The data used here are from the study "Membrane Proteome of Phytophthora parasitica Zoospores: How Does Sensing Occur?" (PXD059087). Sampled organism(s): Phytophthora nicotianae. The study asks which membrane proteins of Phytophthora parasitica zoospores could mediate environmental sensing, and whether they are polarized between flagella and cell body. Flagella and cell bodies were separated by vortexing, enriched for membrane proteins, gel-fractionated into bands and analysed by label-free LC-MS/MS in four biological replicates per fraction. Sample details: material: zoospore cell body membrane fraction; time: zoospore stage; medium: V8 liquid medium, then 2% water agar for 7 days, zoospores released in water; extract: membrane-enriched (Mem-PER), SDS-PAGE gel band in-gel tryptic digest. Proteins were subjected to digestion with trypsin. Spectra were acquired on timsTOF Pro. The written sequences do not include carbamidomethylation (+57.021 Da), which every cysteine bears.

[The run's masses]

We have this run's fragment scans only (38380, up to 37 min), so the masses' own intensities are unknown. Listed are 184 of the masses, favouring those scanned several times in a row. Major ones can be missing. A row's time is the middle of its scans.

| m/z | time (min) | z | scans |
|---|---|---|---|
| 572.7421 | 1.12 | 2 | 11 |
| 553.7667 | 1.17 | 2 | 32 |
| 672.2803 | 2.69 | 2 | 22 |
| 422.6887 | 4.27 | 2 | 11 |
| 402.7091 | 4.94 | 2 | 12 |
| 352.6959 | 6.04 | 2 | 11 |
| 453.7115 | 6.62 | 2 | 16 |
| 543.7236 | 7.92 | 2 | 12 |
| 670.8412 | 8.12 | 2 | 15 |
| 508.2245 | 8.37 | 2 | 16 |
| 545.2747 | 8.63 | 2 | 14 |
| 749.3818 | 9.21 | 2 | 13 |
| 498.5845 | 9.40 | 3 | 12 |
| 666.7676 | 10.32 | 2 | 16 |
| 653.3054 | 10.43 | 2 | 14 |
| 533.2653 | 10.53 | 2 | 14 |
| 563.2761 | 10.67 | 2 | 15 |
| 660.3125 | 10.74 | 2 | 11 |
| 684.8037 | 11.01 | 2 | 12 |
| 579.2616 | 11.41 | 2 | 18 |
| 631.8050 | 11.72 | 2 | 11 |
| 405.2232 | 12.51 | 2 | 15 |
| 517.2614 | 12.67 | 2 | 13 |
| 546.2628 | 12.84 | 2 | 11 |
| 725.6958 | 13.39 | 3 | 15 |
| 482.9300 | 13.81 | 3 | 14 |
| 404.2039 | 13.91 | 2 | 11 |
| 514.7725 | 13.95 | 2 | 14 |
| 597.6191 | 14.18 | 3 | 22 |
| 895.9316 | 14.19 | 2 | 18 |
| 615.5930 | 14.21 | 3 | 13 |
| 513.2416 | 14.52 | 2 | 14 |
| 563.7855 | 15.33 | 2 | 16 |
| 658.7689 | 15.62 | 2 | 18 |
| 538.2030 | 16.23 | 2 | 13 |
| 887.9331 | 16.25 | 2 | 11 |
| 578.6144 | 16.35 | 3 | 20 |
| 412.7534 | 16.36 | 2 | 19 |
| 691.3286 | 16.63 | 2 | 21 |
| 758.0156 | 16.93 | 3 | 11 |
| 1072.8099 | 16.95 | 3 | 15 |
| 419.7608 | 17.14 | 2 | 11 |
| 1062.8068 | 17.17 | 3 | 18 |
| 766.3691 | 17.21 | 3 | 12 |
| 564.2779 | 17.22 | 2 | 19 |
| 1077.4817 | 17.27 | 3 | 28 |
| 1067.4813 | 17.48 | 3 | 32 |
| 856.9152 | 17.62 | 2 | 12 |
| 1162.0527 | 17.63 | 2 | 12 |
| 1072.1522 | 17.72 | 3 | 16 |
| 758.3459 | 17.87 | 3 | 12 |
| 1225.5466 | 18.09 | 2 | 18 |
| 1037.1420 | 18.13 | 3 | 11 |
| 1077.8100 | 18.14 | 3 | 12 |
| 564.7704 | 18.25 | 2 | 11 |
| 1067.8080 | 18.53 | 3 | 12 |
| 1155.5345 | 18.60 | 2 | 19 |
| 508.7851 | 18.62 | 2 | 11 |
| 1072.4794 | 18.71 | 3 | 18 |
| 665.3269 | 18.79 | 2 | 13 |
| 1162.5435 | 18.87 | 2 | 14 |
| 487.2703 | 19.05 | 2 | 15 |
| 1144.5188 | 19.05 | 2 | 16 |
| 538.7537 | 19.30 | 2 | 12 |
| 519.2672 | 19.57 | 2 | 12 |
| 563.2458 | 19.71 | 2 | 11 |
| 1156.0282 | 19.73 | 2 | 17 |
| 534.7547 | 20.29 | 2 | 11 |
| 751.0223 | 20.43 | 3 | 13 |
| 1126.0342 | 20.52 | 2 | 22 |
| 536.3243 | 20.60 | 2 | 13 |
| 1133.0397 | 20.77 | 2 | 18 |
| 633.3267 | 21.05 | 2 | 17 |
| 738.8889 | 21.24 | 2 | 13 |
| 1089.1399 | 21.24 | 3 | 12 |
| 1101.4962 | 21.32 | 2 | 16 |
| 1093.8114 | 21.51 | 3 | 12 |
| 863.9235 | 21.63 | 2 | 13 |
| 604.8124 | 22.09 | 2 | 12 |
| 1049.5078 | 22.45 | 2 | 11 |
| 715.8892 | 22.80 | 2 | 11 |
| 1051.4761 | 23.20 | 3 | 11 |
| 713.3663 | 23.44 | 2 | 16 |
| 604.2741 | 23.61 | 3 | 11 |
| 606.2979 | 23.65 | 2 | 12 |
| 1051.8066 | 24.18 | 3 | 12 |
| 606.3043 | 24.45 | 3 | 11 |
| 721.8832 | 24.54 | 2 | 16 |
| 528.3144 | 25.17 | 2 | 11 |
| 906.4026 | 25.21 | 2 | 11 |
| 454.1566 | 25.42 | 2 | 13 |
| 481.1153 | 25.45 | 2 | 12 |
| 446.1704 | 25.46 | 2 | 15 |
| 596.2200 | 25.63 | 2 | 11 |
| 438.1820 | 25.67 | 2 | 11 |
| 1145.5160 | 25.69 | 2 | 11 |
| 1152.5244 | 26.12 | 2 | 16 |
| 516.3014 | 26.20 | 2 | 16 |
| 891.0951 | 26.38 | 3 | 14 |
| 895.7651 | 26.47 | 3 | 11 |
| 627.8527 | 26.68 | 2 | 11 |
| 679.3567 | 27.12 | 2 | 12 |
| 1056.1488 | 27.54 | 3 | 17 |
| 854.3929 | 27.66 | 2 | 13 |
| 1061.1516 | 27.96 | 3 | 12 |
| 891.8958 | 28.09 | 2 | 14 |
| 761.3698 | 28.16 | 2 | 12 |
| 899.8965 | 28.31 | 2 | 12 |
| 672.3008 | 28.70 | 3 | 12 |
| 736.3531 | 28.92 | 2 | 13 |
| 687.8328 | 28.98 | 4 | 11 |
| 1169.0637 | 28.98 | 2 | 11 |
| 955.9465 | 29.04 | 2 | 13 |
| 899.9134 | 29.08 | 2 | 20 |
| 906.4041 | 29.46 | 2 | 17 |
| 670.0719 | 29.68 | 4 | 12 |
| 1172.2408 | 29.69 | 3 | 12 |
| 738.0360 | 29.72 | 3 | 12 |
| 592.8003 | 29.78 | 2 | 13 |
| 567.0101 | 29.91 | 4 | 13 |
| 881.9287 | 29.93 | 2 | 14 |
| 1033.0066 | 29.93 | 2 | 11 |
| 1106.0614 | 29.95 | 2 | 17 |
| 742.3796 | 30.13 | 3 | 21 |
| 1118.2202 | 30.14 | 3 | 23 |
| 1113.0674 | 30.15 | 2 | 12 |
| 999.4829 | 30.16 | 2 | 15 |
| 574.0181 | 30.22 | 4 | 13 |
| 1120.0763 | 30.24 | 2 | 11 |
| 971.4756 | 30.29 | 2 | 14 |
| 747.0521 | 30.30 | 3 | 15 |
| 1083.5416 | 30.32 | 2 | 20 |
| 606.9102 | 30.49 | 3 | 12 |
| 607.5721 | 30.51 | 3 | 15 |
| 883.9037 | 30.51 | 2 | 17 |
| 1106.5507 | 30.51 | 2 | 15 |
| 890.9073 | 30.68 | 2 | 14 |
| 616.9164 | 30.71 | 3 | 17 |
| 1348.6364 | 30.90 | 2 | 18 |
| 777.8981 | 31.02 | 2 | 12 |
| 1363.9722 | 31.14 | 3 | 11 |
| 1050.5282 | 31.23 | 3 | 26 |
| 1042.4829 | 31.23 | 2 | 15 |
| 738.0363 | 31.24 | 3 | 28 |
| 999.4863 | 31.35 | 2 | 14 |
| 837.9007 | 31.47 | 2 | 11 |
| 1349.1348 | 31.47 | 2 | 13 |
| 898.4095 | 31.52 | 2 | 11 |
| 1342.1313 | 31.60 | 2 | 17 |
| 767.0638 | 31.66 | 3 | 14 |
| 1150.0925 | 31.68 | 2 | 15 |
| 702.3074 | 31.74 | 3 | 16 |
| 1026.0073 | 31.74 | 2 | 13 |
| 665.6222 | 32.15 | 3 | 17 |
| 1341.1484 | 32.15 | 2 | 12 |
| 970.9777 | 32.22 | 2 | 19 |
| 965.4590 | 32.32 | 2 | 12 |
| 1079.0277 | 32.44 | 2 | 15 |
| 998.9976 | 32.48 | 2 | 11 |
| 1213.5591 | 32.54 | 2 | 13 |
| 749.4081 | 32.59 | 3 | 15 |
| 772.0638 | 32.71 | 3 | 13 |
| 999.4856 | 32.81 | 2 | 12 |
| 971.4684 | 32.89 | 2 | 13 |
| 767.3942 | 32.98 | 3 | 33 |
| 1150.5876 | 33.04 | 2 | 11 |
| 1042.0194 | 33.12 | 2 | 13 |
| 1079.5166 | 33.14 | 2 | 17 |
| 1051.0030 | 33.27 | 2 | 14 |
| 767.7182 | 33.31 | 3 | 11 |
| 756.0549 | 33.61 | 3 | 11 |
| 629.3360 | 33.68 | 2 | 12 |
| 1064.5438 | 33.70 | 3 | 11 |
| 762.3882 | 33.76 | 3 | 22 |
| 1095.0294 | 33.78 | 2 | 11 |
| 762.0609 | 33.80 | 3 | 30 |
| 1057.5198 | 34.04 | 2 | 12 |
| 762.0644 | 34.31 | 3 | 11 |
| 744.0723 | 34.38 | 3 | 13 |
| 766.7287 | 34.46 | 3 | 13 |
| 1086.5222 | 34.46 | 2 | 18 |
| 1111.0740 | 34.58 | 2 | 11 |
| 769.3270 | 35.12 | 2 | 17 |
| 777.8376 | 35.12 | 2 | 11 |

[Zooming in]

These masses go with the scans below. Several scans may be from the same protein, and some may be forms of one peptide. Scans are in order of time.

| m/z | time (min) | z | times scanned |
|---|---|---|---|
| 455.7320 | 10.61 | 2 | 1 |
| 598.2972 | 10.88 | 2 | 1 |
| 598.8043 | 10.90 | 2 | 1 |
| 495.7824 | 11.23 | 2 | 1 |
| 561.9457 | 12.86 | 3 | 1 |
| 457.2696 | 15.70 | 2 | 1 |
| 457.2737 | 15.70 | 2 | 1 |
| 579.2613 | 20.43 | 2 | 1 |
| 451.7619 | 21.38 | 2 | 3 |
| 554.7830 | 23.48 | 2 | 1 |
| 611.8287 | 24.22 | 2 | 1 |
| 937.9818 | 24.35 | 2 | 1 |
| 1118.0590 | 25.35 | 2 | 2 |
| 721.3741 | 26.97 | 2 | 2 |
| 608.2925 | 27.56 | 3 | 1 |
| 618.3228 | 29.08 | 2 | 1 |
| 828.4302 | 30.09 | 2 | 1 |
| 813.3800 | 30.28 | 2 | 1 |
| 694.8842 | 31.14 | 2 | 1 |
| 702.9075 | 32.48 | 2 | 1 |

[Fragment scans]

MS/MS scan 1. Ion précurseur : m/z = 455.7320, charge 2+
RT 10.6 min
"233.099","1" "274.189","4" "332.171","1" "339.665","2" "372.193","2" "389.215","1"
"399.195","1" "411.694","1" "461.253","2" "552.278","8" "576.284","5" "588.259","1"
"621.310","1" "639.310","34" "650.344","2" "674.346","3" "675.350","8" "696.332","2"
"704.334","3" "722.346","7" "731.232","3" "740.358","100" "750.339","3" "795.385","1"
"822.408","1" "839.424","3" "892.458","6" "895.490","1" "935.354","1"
Annotated peaks: 274.189: y2; 389.215: y3; 552.278: y4; 639.310: y5; 722.346: y6-H2O; 740.358: y6; 839.424: y7
Interpretation: AVTSYDVR
Confidence in the match: 0.99
From: Titin (L915_15094, W2G9Z1)

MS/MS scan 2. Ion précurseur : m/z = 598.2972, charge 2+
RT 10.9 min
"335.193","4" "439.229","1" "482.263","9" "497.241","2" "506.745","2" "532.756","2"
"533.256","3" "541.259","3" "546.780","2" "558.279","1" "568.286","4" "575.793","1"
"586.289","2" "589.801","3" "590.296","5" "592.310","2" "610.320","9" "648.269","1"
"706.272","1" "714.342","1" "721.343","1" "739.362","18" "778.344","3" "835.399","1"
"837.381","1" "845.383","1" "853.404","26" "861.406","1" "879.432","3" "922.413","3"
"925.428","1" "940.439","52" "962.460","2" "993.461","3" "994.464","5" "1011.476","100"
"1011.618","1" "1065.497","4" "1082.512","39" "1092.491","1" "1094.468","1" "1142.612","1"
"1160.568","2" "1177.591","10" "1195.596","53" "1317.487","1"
Annotated peaks: 335.193: y3; 439.229: b5-H2O; 482.263: y4; 497.241: y9-H2O²⁺; 532.756: y10-H2O²⁺; 586.289: b6; 592.310: y5-H2O; 610.320: y5; 714.342: b7; 739.362: y6; 835.399: y7-H2O; 853.404: y7; 861.406: b8; 940.439: y8; 962.460: b9; 993.461: y9-H2O; 1011.476: y9; 1082.512: y10; 1195.596: prec
Interpretation: LAASNEQFTSK
Confidence in the match: 0.99
From: Titin (L915_15094, W2G9Z1)

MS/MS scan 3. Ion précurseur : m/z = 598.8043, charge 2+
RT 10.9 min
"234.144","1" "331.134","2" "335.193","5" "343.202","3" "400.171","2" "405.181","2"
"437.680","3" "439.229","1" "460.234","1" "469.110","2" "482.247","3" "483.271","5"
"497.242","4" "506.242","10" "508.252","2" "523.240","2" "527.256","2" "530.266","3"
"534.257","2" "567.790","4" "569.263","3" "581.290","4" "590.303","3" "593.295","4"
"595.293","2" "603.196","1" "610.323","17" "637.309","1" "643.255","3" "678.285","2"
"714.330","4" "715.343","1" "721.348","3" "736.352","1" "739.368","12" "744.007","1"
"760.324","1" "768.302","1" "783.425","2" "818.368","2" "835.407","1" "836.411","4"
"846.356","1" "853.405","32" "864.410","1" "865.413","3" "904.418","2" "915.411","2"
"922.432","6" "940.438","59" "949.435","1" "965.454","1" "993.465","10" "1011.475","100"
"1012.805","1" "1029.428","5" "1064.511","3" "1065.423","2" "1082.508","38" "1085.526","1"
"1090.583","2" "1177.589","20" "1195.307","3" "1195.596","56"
Annotated peaks: 234.144: y2; 335.193: y3; 343.202: b4; 439.229: b5-H2O; 497.242: y9-H2O²⁺; 506.242: y9²⁺; 569.263: b6-NH3; 593.295: y5-NH3; 610.323: y5; 714.330: b7; 721.348: y6-H2O; 739.368: y6; 835.407: y7-H2O; 836.411: y7-H2O iso1; 853.405: y7; 922.432: y8-H2O; 940.438: y8; 993.465: y9-H2O; 1011.475: y9; 1064.511: y10-H2O; 1082.508: y10; 1195.596: prec
Interpretation: LAASNEQFTSK with an M+1 precursor
Confidence in the match: 0.99
From: Titin (L915_15094, W2G9Z1)

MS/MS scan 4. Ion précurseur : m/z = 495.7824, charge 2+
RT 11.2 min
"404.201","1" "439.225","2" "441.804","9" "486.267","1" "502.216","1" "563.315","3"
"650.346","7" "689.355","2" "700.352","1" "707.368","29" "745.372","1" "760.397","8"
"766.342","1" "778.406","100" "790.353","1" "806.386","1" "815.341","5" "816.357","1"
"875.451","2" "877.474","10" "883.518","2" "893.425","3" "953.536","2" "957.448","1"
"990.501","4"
Annotated peaks: 563.315: y5; 650.346: y6; 689.355: y7-H2O; 707.368: y7; 760.397: y8-H2O; 778.406: y8; 877.474: y9
Interpretation: LVAGSSTSLR
Confidence in the match: 0.99
From: Titin (L915_15094, W2G9Z1)

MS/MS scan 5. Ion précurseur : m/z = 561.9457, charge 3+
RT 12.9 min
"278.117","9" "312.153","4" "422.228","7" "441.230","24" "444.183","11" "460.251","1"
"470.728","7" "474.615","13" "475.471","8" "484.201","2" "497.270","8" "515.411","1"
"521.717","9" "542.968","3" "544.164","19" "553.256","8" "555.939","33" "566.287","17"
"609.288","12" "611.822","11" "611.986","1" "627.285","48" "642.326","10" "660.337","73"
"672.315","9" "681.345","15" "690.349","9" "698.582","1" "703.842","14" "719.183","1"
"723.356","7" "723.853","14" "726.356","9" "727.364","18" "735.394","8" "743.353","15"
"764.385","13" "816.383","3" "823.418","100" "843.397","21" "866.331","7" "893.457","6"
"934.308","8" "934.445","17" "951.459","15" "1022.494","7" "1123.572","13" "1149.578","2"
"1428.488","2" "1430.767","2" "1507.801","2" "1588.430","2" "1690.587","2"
Annotated peaks: 278.117: b3; 312.153: int PVD; 444.183: b5-H2O; 497.270: int PVTAQ; 555.939: prec-H2O³⁺; 611.822: y11²⁺; 627.285: y5; 660.337: y12²⁺; 703.842: y13²⁺; 723.356: y14-H2O²⁺; 723.853: y14-NH3²⁺; 726.356: y6; 823.418: y7; 843.397: b9-H2O; 934.445: y8-NH3; 951.459: y8; 1022.494: y9
Interpretation: GYGSPVTAQPVDAHER
Confidence in the match: 0.99
From: Titin (L915_15094, W2G9Z1)

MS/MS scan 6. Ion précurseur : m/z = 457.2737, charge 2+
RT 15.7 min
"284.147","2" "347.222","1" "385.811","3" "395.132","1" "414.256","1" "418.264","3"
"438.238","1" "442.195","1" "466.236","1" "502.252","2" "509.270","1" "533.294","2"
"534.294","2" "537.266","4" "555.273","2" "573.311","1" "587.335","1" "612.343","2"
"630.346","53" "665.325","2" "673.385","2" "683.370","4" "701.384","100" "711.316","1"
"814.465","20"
Annotated peaks: 347.222: y3; 418.264: y4; 533.294: y5; 612.343: y6-H2O; 630.346: y6; 683.370: y7-H2O; 701.384: y7; 814.465: y8
Interpretation: VIAPDASLK
Confidence in the match: 0.99
From: Titin (L915_15094, W2G9Z1)

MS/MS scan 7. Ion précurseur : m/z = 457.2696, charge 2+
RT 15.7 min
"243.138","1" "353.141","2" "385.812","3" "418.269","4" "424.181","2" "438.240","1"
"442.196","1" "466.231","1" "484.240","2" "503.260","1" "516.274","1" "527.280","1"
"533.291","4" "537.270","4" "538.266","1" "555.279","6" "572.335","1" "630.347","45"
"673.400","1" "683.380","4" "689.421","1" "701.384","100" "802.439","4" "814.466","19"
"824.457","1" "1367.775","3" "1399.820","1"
Same precursor as scan 6 and at about the same time. The peaks in common include scan 6's y4, y5, y6, y7 and y8.
Annotated peaks: 418.269: y4; 484.240: int PDASL; 516.274: y5-NH3; 533.291: y5; 630.347: y6; 683.380: y7-H2O; 701.384: y7; 814.466: y8
Interpretation: VIAPDASLK
Confidence in the match: 0.99
From: Titin (L915_15094, W2G9Z1)

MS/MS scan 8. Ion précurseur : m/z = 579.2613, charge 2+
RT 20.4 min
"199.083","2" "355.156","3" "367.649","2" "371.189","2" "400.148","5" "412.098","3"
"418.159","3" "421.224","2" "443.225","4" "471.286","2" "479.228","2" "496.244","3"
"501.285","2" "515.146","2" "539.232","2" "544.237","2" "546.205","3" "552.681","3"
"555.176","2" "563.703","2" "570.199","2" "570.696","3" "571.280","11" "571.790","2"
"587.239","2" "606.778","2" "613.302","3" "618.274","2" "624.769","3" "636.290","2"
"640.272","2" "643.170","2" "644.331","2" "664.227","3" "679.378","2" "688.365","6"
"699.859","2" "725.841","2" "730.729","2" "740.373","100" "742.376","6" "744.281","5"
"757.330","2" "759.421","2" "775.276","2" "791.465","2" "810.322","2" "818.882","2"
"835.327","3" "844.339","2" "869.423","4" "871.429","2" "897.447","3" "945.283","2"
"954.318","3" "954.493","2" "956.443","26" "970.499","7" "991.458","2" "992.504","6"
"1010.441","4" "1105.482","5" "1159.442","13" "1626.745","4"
Annotated peaks: 400.148: b4-H2O; 418.159: b4; 479.228: y4-NH3; 496.244: y4; 740.373: y6; 869.423: y7; 956.443: y8
Interpretation: SNSEPFSSFR
Confidence in the match: 0.65
From: Titin (L915_15094, W2G9Z1), if the peptide is right

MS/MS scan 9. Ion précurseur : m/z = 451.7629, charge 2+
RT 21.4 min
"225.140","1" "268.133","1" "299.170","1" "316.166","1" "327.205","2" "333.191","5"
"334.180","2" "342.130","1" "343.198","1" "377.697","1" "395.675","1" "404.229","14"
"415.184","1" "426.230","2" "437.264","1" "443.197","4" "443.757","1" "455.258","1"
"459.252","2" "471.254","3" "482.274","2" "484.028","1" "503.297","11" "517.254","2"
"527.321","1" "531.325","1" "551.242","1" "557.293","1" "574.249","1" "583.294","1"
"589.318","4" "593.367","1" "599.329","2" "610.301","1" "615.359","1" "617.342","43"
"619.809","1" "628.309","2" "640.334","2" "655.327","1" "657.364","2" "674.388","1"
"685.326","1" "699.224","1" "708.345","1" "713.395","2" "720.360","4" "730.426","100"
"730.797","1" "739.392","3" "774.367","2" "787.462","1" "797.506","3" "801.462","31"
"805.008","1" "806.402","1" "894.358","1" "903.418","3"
Annotated peaks: 299.170: int ALN; 316.166: y2-NH3; 327.205: int LNV; 333.191: y2; 404.229: y3; 503.297: y4; 617.342: y5; 713.395: y6-NH3; 730.426: y6; 801.462: y7
Interpretation: TALNVAWK
Confidence in the match: 0.99
From: Titin (L915_15094, W2G9Z1)

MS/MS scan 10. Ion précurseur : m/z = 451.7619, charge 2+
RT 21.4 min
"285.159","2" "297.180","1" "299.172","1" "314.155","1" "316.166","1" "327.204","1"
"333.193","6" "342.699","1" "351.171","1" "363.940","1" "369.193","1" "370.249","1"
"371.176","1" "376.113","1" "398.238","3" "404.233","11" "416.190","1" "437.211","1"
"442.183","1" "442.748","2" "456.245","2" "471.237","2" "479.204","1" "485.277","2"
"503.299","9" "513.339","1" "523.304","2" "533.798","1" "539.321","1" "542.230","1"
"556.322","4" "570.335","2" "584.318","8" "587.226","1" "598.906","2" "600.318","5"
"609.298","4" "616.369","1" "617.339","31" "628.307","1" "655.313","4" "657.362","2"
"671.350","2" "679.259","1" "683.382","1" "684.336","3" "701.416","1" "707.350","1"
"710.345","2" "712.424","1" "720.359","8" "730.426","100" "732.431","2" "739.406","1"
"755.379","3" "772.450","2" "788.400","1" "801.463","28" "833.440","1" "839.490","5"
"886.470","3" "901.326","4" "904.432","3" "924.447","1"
Same precursor as scan 9 and at about the same time. Recurring here: scan 9's y2, y3, y4, y5, y6 and y7.
Annotated peaks: 285.159: int NVA; 299.172: int ALN; 316.166: y2-NH3; 327.204: int LNV; 333.193: y2; 398.238: int ALNV; 404.233: y3; 471.237: int NVAW; 503.299: y4; 600.318: y5-NH3; 617.339: y5; 730.426: y6; 801.463: y7
Interpretation: TALNVAWK
Confidence in the match: 0.99
From: Titin (L915_15094, W2G9Z1)

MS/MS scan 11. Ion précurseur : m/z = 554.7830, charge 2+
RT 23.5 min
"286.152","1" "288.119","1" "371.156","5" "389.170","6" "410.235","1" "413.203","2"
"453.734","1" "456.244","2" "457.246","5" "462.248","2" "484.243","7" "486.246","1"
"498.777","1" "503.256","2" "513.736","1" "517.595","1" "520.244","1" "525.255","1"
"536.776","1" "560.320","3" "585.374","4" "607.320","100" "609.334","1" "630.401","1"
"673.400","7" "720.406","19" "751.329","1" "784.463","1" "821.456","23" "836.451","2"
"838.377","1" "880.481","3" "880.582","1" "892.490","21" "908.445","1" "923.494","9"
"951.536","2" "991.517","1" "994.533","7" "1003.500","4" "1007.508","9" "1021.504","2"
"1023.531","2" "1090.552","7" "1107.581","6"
Annotated peaks: 288.119: b3; 371.156: b4-H2O; 389.170: b4; 484.243: b5-H2O; 607.320: y5; 720.406: y6; 821.456: y7; 892.490: y8; 1007.508: y9
Interpretation: TDATLPFTSR
Confidence in the match: 0.99
From: Titin (L915_15094, W2G9Z1)

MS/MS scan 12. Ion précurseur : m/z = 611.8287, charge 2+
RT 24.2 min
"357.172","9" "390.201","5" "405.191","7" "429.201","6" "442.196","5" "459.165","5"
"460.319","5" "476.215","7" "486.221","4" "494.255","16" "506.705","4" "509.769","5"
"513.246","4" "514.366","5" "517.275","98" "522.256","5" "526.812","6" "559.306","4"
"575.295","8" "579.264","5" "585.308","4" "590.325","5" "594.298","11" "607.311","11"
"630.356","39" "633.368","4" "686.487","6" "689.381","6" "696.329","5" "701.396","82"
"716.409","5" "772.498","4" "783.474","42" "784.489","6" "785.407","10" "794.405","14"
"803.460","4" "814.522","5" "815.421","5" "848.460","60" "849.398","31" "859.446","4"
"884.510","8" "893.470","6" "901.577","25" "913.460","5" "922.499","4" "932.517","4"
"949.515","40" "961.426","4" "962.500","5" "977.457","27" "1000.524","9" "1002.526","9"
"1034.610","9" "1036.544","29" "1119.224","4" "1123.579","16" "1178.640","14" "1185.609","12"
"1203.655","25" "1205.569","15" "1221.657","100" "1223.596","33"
Annotated peaks: 357.172: b4-H2O; 509.769: y10-H2O²⁺; 517.275: y5; 522.256: b5; 630.356: y6; 701.396: y7; 848.460: y8; 949.515: y9; 1036.544: y10; 1123.579: y11
Interpretation: VSSTFALPGTSR
Confidence in the match: 0.98
From: Titin (L915_15094, W2G9Z1)

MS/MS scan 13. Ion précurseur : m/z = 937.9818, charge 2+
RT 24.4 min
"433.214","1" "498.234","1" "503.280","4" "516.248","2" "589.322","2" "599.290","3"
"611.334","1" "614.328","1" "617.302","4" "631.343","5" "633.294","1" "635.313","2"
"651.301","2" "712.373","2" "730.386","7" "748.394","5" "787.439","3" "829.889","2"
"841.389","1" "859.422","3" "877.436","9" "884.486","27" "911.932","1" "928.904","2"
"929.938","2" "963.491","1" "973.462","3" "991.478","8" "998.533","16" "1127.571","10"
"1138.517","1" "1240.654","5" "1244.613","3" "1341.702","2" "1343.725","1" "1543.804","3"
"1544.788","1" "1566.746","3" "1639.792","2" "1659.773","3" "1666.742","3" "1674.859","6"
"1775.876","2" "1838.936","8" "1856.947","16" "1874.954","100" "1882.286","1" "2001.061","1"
Annotated peaks: 433.214: b4; 503.280: y4; 516.248: b5-H2O; 617.302: b6-H2O; 631.343: y5; 635.313: b6; 730.386: b7-H2O; 748.394: b7; 787.439: y7; 859.422: b8-H2O; 877.436: b8; 884.486: y8; 973.462: b9-H2O; 991.478: b9; 998.533: y9; 1127.571: y10; 1240.654: y11; 1244.613: b12; 1341.702: y12; 1543.804: y14; 1674.859: y15; 1775.876: y16; 1874.954: prec
Interpretation: VTMTTTLENPGVQEVQK
Confidence in the match: 0.99
From: Titin (L915_15094, W2G9Z1)

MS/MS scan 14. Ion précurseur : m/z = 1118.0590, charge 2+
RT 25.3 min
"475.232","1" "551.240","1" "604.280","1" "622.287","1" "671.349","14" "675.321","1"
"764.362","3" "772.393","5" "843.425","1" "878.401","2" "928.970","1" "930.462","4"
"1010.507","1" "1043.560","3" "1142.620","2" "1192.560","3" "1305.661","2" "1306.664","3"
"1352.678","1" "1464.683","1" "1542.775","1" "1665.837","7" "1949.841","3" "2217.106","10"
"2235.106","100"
Annotated peaks: 475.232: y5; 551.240: b5; 604.280: b6-H2O; 622.287: b6; 671.349: y7; 675.321: b7-H2O; 764.362: b8; 772.393: y8; 843.425: y9; 878.401: b9; 928.970: y20²⁺; 930.462: y10; 1010.507: y21²⁺; 1043.560: y11; 1142.620: y12; 1192.560: b12; 1305.661: b13; 1306.664: b13 iso1; 1542.775: y16; 2235.106: prec
Interpretation: TNYATAAANSQVISATPVGADGR
Confidence in the match: 0.99
From: Titin (L915_15094, W2G9Z1)

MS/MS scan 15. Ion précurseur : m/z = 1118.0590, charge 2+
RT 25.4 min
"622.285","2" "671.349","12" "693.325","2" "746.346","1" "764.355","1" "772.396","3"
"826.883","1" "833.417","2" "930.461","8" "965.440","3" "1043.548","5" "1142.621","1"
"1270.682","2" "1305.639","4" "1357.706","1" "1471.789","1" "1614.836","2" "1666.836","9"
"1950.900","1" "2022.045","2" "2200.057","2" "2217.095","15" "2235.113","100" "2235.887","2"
The same precursor as scan 14 and at about the same time. Recurring here: scan 14's b6, b8, b13, y7, y8, y10, y11 and y12.
Annotated peaks: 622.285: b6; 671.349: y7; 693.325: b7; 746.346: b8-H2O; 764.355: b8; 772.396: y8; 930.461: y10; 965.440: b10; 1043.548: y11; 1142.621: y12; 1270.682: y13; 1305.639: b13; 1357.706: y14; 1666.836: y18-H2O; 2235.113: prec
Interpretation: TNYATAAANSQVISATPVGADGR
Confidence in the match: 0.90
From: Titin (L915_15094, W2G9Z1)

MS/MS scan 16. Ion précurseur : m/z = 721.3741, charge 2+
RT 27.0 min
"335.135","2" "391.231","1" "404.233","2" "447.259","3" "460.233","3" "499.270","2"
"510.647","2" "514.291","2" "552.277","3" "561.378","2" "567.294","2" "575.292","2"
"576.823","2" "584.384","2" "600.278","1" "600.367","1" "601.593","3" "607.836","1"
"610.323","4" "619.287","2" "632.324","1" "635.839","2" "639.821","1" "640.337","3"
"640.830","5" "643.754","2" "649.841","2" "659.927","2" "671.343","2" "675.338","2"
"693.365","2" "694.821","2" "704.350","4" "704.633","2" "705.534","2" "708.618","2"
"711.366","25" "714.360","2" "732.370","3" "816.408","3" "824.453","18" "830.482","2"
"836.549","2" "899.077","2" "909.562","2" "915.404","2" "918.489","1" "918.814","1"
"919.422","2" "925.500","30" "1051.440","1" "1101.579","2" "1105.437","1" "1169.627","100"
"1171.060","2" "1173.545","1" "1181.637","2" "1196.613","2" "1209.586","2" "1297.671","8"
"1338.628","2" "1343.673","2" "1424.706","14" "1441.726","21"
Annotated peaks: 447.259: y5; 600.278: b6-H2O; 610.323: y6; 640.337: y12-H2O²⁺; 640.830: y12-NH3²⁺; 693.365: y7-H2O; 711.366: y7; 714.360: b7-NH3; 824.453: y8; 925.500: y9; 1169.627: y11; 1297.671: y12; 1441.726: prec
Interpretation: GSQPFTLTYGGVSK
Confidence in the match: 0.99
From: Titin (L915_15094, W2G9Z1)

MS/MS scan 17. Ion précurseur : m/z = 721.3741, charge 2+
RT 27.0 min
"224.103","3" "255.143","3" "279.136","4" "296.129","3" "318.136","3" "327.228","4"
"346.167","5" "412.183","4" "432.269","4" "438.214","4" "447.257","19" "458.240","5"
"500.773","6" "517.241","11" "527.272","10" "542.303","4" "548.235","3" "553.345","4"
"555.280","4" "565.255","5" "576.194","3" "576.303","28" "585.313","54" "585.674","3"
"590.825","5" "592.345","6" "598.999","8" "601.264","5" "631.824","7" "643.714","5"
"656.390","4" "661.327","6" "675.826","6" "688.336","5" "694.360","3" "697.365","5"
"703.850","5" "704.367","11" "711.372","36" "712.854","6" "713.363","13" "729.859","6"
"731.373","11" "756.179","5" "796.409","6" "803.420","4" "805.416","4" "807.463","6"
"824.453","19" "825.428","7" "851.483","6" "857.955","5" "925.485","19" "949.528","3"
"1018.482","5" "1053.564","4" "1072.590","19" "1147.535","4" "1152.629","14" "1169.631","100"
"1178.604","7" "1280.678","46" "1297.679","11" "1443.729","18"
The same precursor as scan 16 and at about the same time. Recurring here: that scan's y5, y7, y8, y11 and y12.
Annotated peaks: 447.257: y5; 517.241: b5; 576.303: y11-H2O²⁺; 585.313: y11²⁺; 601.264: b6-NH3; 711.372: y7; 712.854: prec-NH3²⁺; 713.363: b7-H2O; 731.373: b7; 824.453: y8; 1169.631: y11; 1297.679: y12
Interpretation: GSQPFTLTYGGVSK
Confidence in the match: 0.90
From: Titin (L915_15094, W2G9Z1)

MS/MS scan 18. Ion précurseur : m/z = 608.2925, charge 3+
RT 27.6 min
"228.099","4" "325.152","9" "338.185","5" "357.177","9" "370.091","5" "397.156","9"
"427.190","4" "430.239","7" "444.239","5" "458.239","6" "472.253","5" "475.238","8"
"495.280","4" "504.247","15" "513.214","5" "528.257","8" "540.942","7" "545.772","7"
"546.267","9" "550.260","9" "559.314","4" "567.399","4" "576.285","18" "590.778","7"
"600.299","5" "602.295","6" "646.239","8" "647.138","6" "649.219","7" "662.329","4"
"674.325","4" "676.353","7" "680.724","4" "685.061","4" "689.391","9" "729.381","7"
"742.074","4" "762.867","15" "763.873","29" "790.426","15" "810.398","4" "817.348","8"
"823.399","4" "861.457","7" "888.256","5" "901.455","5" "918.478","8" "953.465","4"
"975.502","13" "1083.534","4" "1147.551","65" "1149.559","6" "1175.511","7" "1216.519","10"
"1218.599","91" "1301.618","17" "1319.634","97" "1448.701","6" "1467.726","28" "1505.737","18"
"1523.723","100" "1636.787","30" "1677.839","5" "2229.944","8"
Annotated peaks: 338.185: y2; 357.177: b4; 475.238: y3; 504.247: b5; 545.772: y10²⁺; 576.285: y4; 602.295: prec-H2O³⁺; 790.426: y6; 810.398: y16-NH3²⁺; 861.457: y7; 901.455: y8-NH3; 918.478: y8; 975.502: y9; 1147.551: y11; 1218.599: y12; 1301.618: y13-H2O; 1319.634: y13; 1448.701: y14-H2O; 1505.737: y15-H2O; 1523.723: y15; 1636.787: y16
Interpretation: DALGFTAGN(+0.98)GGATITHYR
Confidence in the match: 0.99
From: Titin (L915_15094, W2G9Z1)

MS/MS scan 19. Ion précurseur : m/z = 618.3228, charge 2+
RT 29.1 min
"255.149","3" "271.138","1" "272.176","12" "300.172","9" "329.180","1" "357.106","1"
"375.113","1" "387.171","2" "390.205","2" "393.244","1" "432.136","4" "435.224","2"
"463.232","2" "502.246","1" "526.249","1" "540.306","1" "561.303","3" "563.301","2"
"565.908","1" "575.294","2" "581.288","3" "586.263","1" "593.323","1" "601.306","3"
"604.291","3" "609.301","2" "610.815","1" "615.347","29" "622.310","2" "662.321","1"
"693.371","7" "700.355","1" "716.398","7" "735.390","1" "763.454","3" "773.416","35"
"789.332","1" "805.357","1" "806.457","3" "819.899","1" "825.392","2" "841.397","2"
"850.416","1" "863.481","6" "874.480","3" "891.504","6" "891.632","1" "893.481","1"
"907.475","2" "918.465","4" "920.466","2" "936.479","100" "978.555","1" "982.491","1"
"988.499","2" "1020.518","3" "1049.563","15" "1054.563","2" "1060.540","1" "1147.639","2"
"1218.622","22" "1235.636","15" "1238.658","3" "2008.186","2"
Annotated peaks: 272.176: a2; 300.172: b2; 435.224: int LYGT; 463.232: b3; 502.246: b4-H2O; 615.347: y5; 716.398: y6; 773.416: y7; 918.465: y8-H2O; 936.479: y8; 1049.563: y9; 1235.636: prec
Interpretation: WLYGTPTLER
Confidence in the match: 0.95
From: Titin (L915_15094, W2G9Z1)

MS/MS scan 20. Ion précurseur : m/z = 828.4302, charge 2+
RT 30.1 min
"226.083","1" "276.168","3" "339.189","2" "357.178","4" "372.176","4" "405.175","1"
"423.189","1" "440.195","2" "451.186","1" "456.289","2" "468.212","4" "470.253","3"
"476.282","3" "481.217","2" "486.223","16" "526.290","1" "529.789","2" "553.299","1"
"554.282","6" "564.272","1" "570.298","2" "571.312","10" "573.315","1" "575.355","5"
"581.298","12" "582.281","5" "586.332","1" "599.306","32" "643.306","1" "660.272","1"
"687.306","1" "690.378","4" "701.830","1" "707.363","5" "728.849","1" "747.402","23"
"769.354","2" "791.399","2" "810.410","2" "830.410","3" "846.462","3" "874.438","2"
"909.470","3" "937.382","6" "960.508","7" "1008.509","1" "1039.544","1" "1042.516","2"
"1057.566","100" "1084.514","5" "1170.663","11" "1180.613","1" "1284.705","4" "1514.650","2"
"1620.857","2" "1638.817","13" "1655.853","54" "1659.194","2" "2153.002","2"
Annotated peaks: 276.168: y2; 357.178: int LEN; 372.176: b3; 468.212: b4-H2O; 476.282: y4; 486.223: b4; 571.312: a5; 575.355: y5; 581.298: b5-H2O; 582.281: b5-NH3; 599.306: b5; 690.378: y6; 707.363: y13²⁺; 747.402: y7; 810.410: b7; 846.462: y8; 909.470: b8; 960.508: y9; 1039.544: y10-H2O; 1057.566: y10; 1170.663: y11; 1284.705: y12
Interpretation: ELENLPNVGDVTVTR
Confidence in the match: 0.99
From: Titin (L915_15094, W2G9Z1)

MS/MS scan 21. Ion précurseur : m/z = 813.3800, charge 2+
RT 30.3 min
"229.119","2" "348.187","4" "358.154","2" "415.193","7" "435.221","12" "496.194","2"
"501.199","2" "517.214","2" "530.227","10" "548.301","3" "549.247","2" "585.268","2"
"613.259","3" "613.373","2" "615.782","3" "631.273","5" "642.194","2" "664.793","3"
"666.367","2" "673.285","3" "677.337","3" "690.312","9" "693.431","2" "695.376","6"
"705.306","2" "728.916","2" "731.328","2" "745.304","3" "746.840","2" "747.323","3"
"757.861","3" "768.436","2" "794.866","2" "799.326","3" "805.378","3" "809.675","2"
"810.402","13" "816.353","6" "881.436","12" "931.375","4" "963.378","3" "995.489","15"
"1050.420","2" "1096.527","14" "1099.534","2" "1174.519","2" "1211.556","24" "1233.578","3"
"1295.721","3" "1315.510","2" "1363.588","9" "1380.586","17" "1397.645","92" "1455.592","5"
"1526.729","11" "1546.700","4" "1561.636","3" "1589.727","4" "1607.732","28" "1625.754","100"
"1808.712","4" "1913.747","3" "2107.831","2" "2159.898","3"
Annotated peaks: 229.119: b2; 348.187: y3; 415.193: b3; 435.221: y4; 530.227: b4; 548.301: y5; 613.259: b5-H2O; 631.273: b5; 690.312: y12-H2O²⁺; 695.376: y6; 745.304: b6; 799.326: b7-NH3; 810.402: y7; 816.353: b7; 881.436: y8; 931.375: b8; 995.489: y9; 1096.527: y10; 1174.519: b10-NH3; 1211.556: y11; 1380.586: y12-NH3; 1397.645: y12; 1625.754: prec
Interpretation: VEWDTNADFLSSNK
Confidence in the match: 0.99
From: Titin (L915_15094, W2G9Z1)

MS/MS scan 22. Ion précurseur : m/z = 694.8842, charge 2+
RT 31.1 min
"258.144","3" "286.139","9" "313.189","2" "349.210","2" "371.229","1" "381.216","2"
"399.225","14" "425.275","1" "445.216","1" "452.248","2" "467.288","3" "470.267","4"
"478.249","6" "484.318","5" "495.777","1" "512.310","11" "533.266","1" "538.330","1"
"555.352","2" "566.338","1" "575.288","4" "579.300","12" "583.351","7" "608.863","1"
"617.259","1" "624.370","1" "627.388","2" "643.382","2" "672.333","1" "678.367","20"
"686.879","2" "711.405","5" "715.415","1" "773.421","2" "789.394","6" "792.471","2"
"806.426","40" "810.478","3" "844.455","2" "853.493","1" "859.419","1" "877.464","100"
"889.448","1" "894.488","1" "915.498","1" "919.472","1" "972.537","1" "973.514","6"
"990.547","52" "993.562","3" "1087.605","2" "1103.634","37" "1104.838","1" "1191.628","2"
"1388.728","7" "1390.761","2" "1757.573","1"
Annotated peaks: 258.144: a3; 286.139: b3; 313.189: int LAQ; 349.210: y3; 371.229: a4; 381.216: b4-H2O; 399.225: b4; 478.249: y4; 484.318: a5; 495.777: y9²⁺; 512.310: b5; 555.352: a6; 579.300: y5; 583.351: b6; 608.863: y11²⁺; 678.367: y6; 711.405: b7; 789.394: y7-NH3; 792.471: b8-H2O; 806.426: y7; 810.478: b8; 877.464: y8; 894.488: b9-NH3; 972.537: y9-H2O; 973.514: y9-NH3; 990.547: y9; 1103.634: y10
Interpretation: DGILLAQVTETTK
Confidence in the match: 0.99
From: Titin (L915_15094, W2G9Z1)

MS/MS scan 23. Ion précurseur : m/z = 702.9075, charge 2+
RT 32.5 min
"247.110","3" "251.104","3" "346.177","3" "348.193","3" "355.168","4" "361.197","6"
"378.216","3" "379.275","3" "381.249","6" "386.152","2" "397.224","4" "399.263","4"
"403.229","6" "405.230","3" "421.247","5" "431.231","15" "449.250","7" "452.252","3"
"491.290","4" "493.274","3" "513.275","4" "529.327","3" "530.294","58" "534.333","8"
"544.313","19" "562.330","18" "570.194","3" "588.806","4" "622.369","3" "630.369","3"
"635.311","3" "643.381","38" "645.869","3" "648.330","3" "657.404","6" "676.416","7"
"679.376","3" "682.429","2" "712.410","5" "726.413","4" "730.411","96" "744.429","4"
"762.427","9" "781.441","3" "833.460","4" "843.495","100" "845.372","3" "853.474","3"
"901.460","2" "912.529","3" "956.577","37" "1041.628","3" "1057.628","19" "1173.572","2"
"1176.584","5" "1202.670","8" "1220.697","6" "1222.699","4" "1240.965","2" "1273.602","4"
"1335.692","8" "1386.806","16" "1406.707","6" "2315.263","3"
Annotated peaks: 348.193: b3; 431.231: b4-H2O; 491.290: int YTIL; 513.275: y5-NH3; 530.294: y5; 534.333: a5; 544.313: b5-H2O; 562.330: b5; 643.381: y6; 657.404: b6-H2O; 712.410: y7-H2O; 730.411: y7; 744.429: b7-H2O; 843.495: y8; 956.577: y9; 1057.628: y10; 1202.670: y11-H2O; 1220.697: y11
Interpretation: IAYTILSLPANTK
Confidence in the match: 0.99
From: Titin (L915_15094, W2G9Z1)

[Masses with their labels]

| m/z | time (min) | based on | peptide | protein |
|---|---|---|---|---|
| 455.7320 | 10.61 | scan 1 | AVTSYDVR | Titin (W2G9Z1) |
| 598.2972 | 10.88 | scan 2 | LAASNEQFTSK | Titin (W2G9Z1) |
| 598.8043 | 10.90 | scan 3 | LAASNEQFTSK with an M+1 precursor | Titin (W2G9Z1) |
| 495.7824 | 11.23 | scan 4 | LVAGSSTSLR | Titin (W2G9Z1) |
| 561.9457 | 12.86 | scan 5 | GYGSPVTAQPVDAHER | Titin (W2G9Z1) |
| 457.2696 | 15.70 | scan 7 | VIAPDASLK | Titin (W2G9Z1) |
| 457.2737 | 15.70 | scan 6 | VIAPDASLK | Titin (W2G9Z1) |
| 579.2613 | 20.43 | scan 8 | SNSEPFSSFR (uncertain) | Titin (W2G9Z1), if the peptide is right |
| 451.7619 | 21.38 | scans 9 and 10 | TALNVAWK | Titin (W2G9Z1) |
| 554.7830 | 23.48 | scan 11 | TDATLPFTSR | Titin (W2G9Z1) |
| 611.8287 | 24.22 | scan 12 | VSSTFALPGTSR | Titin (W2G9Z1) |
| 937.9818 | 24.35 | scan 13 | VTMTTTLENPGVQEVQK | Titin (W2G9Z1) |
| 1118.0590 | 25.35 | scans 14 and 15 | TNYATAAANSQVISATPVGADGR | Titin (W2G9Z1) |
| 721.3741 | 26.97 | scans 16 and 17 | GSQPFTLTYGGVSK | Titin (W2G9Z1) |
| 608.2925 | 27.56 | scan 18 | DALGFTAGN(+0.98)GGATITHYR | Titin (W2G9Z1) |
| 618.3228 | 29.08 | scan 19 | WLYGTPTLER | Titin (W2G9Z1) |
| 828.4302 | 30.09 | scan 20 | ELENLPNVGDVTVTR | Titin (W2G9Z1) |
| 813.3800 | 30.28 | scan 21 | VEWDTNADFLSSNK | Titin (W2G9Z1) |
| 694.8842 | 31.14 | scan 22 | DGILLAQVTETTK | Titin (W2G9Z1) |
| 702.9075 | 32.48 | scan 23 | IAYTILSLPANTK | Titin (W2G9Z1) |

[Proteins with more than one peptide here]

- Scans 1, 2, 3, 4, 5, 6, 7, 9, 10, 11, 12, 13, 14, 15, 16, 17, 18, 19, 20, 21, 22 and 23: 17 peptides of Titin (L915_15094, W2G9Z1). These scans cover residues 3739-3755, 3760-3782, 3964-3976, 4789-4800, 5493-5502, 5897-5906, 7113-7122, 7164-7174, 7279-7294, 7491-7526, 7606-7623, 7638-7645, 7946-7953, 8193-8206 and 8469-8483 of its 10565 residues. Scan 8 may belong here too.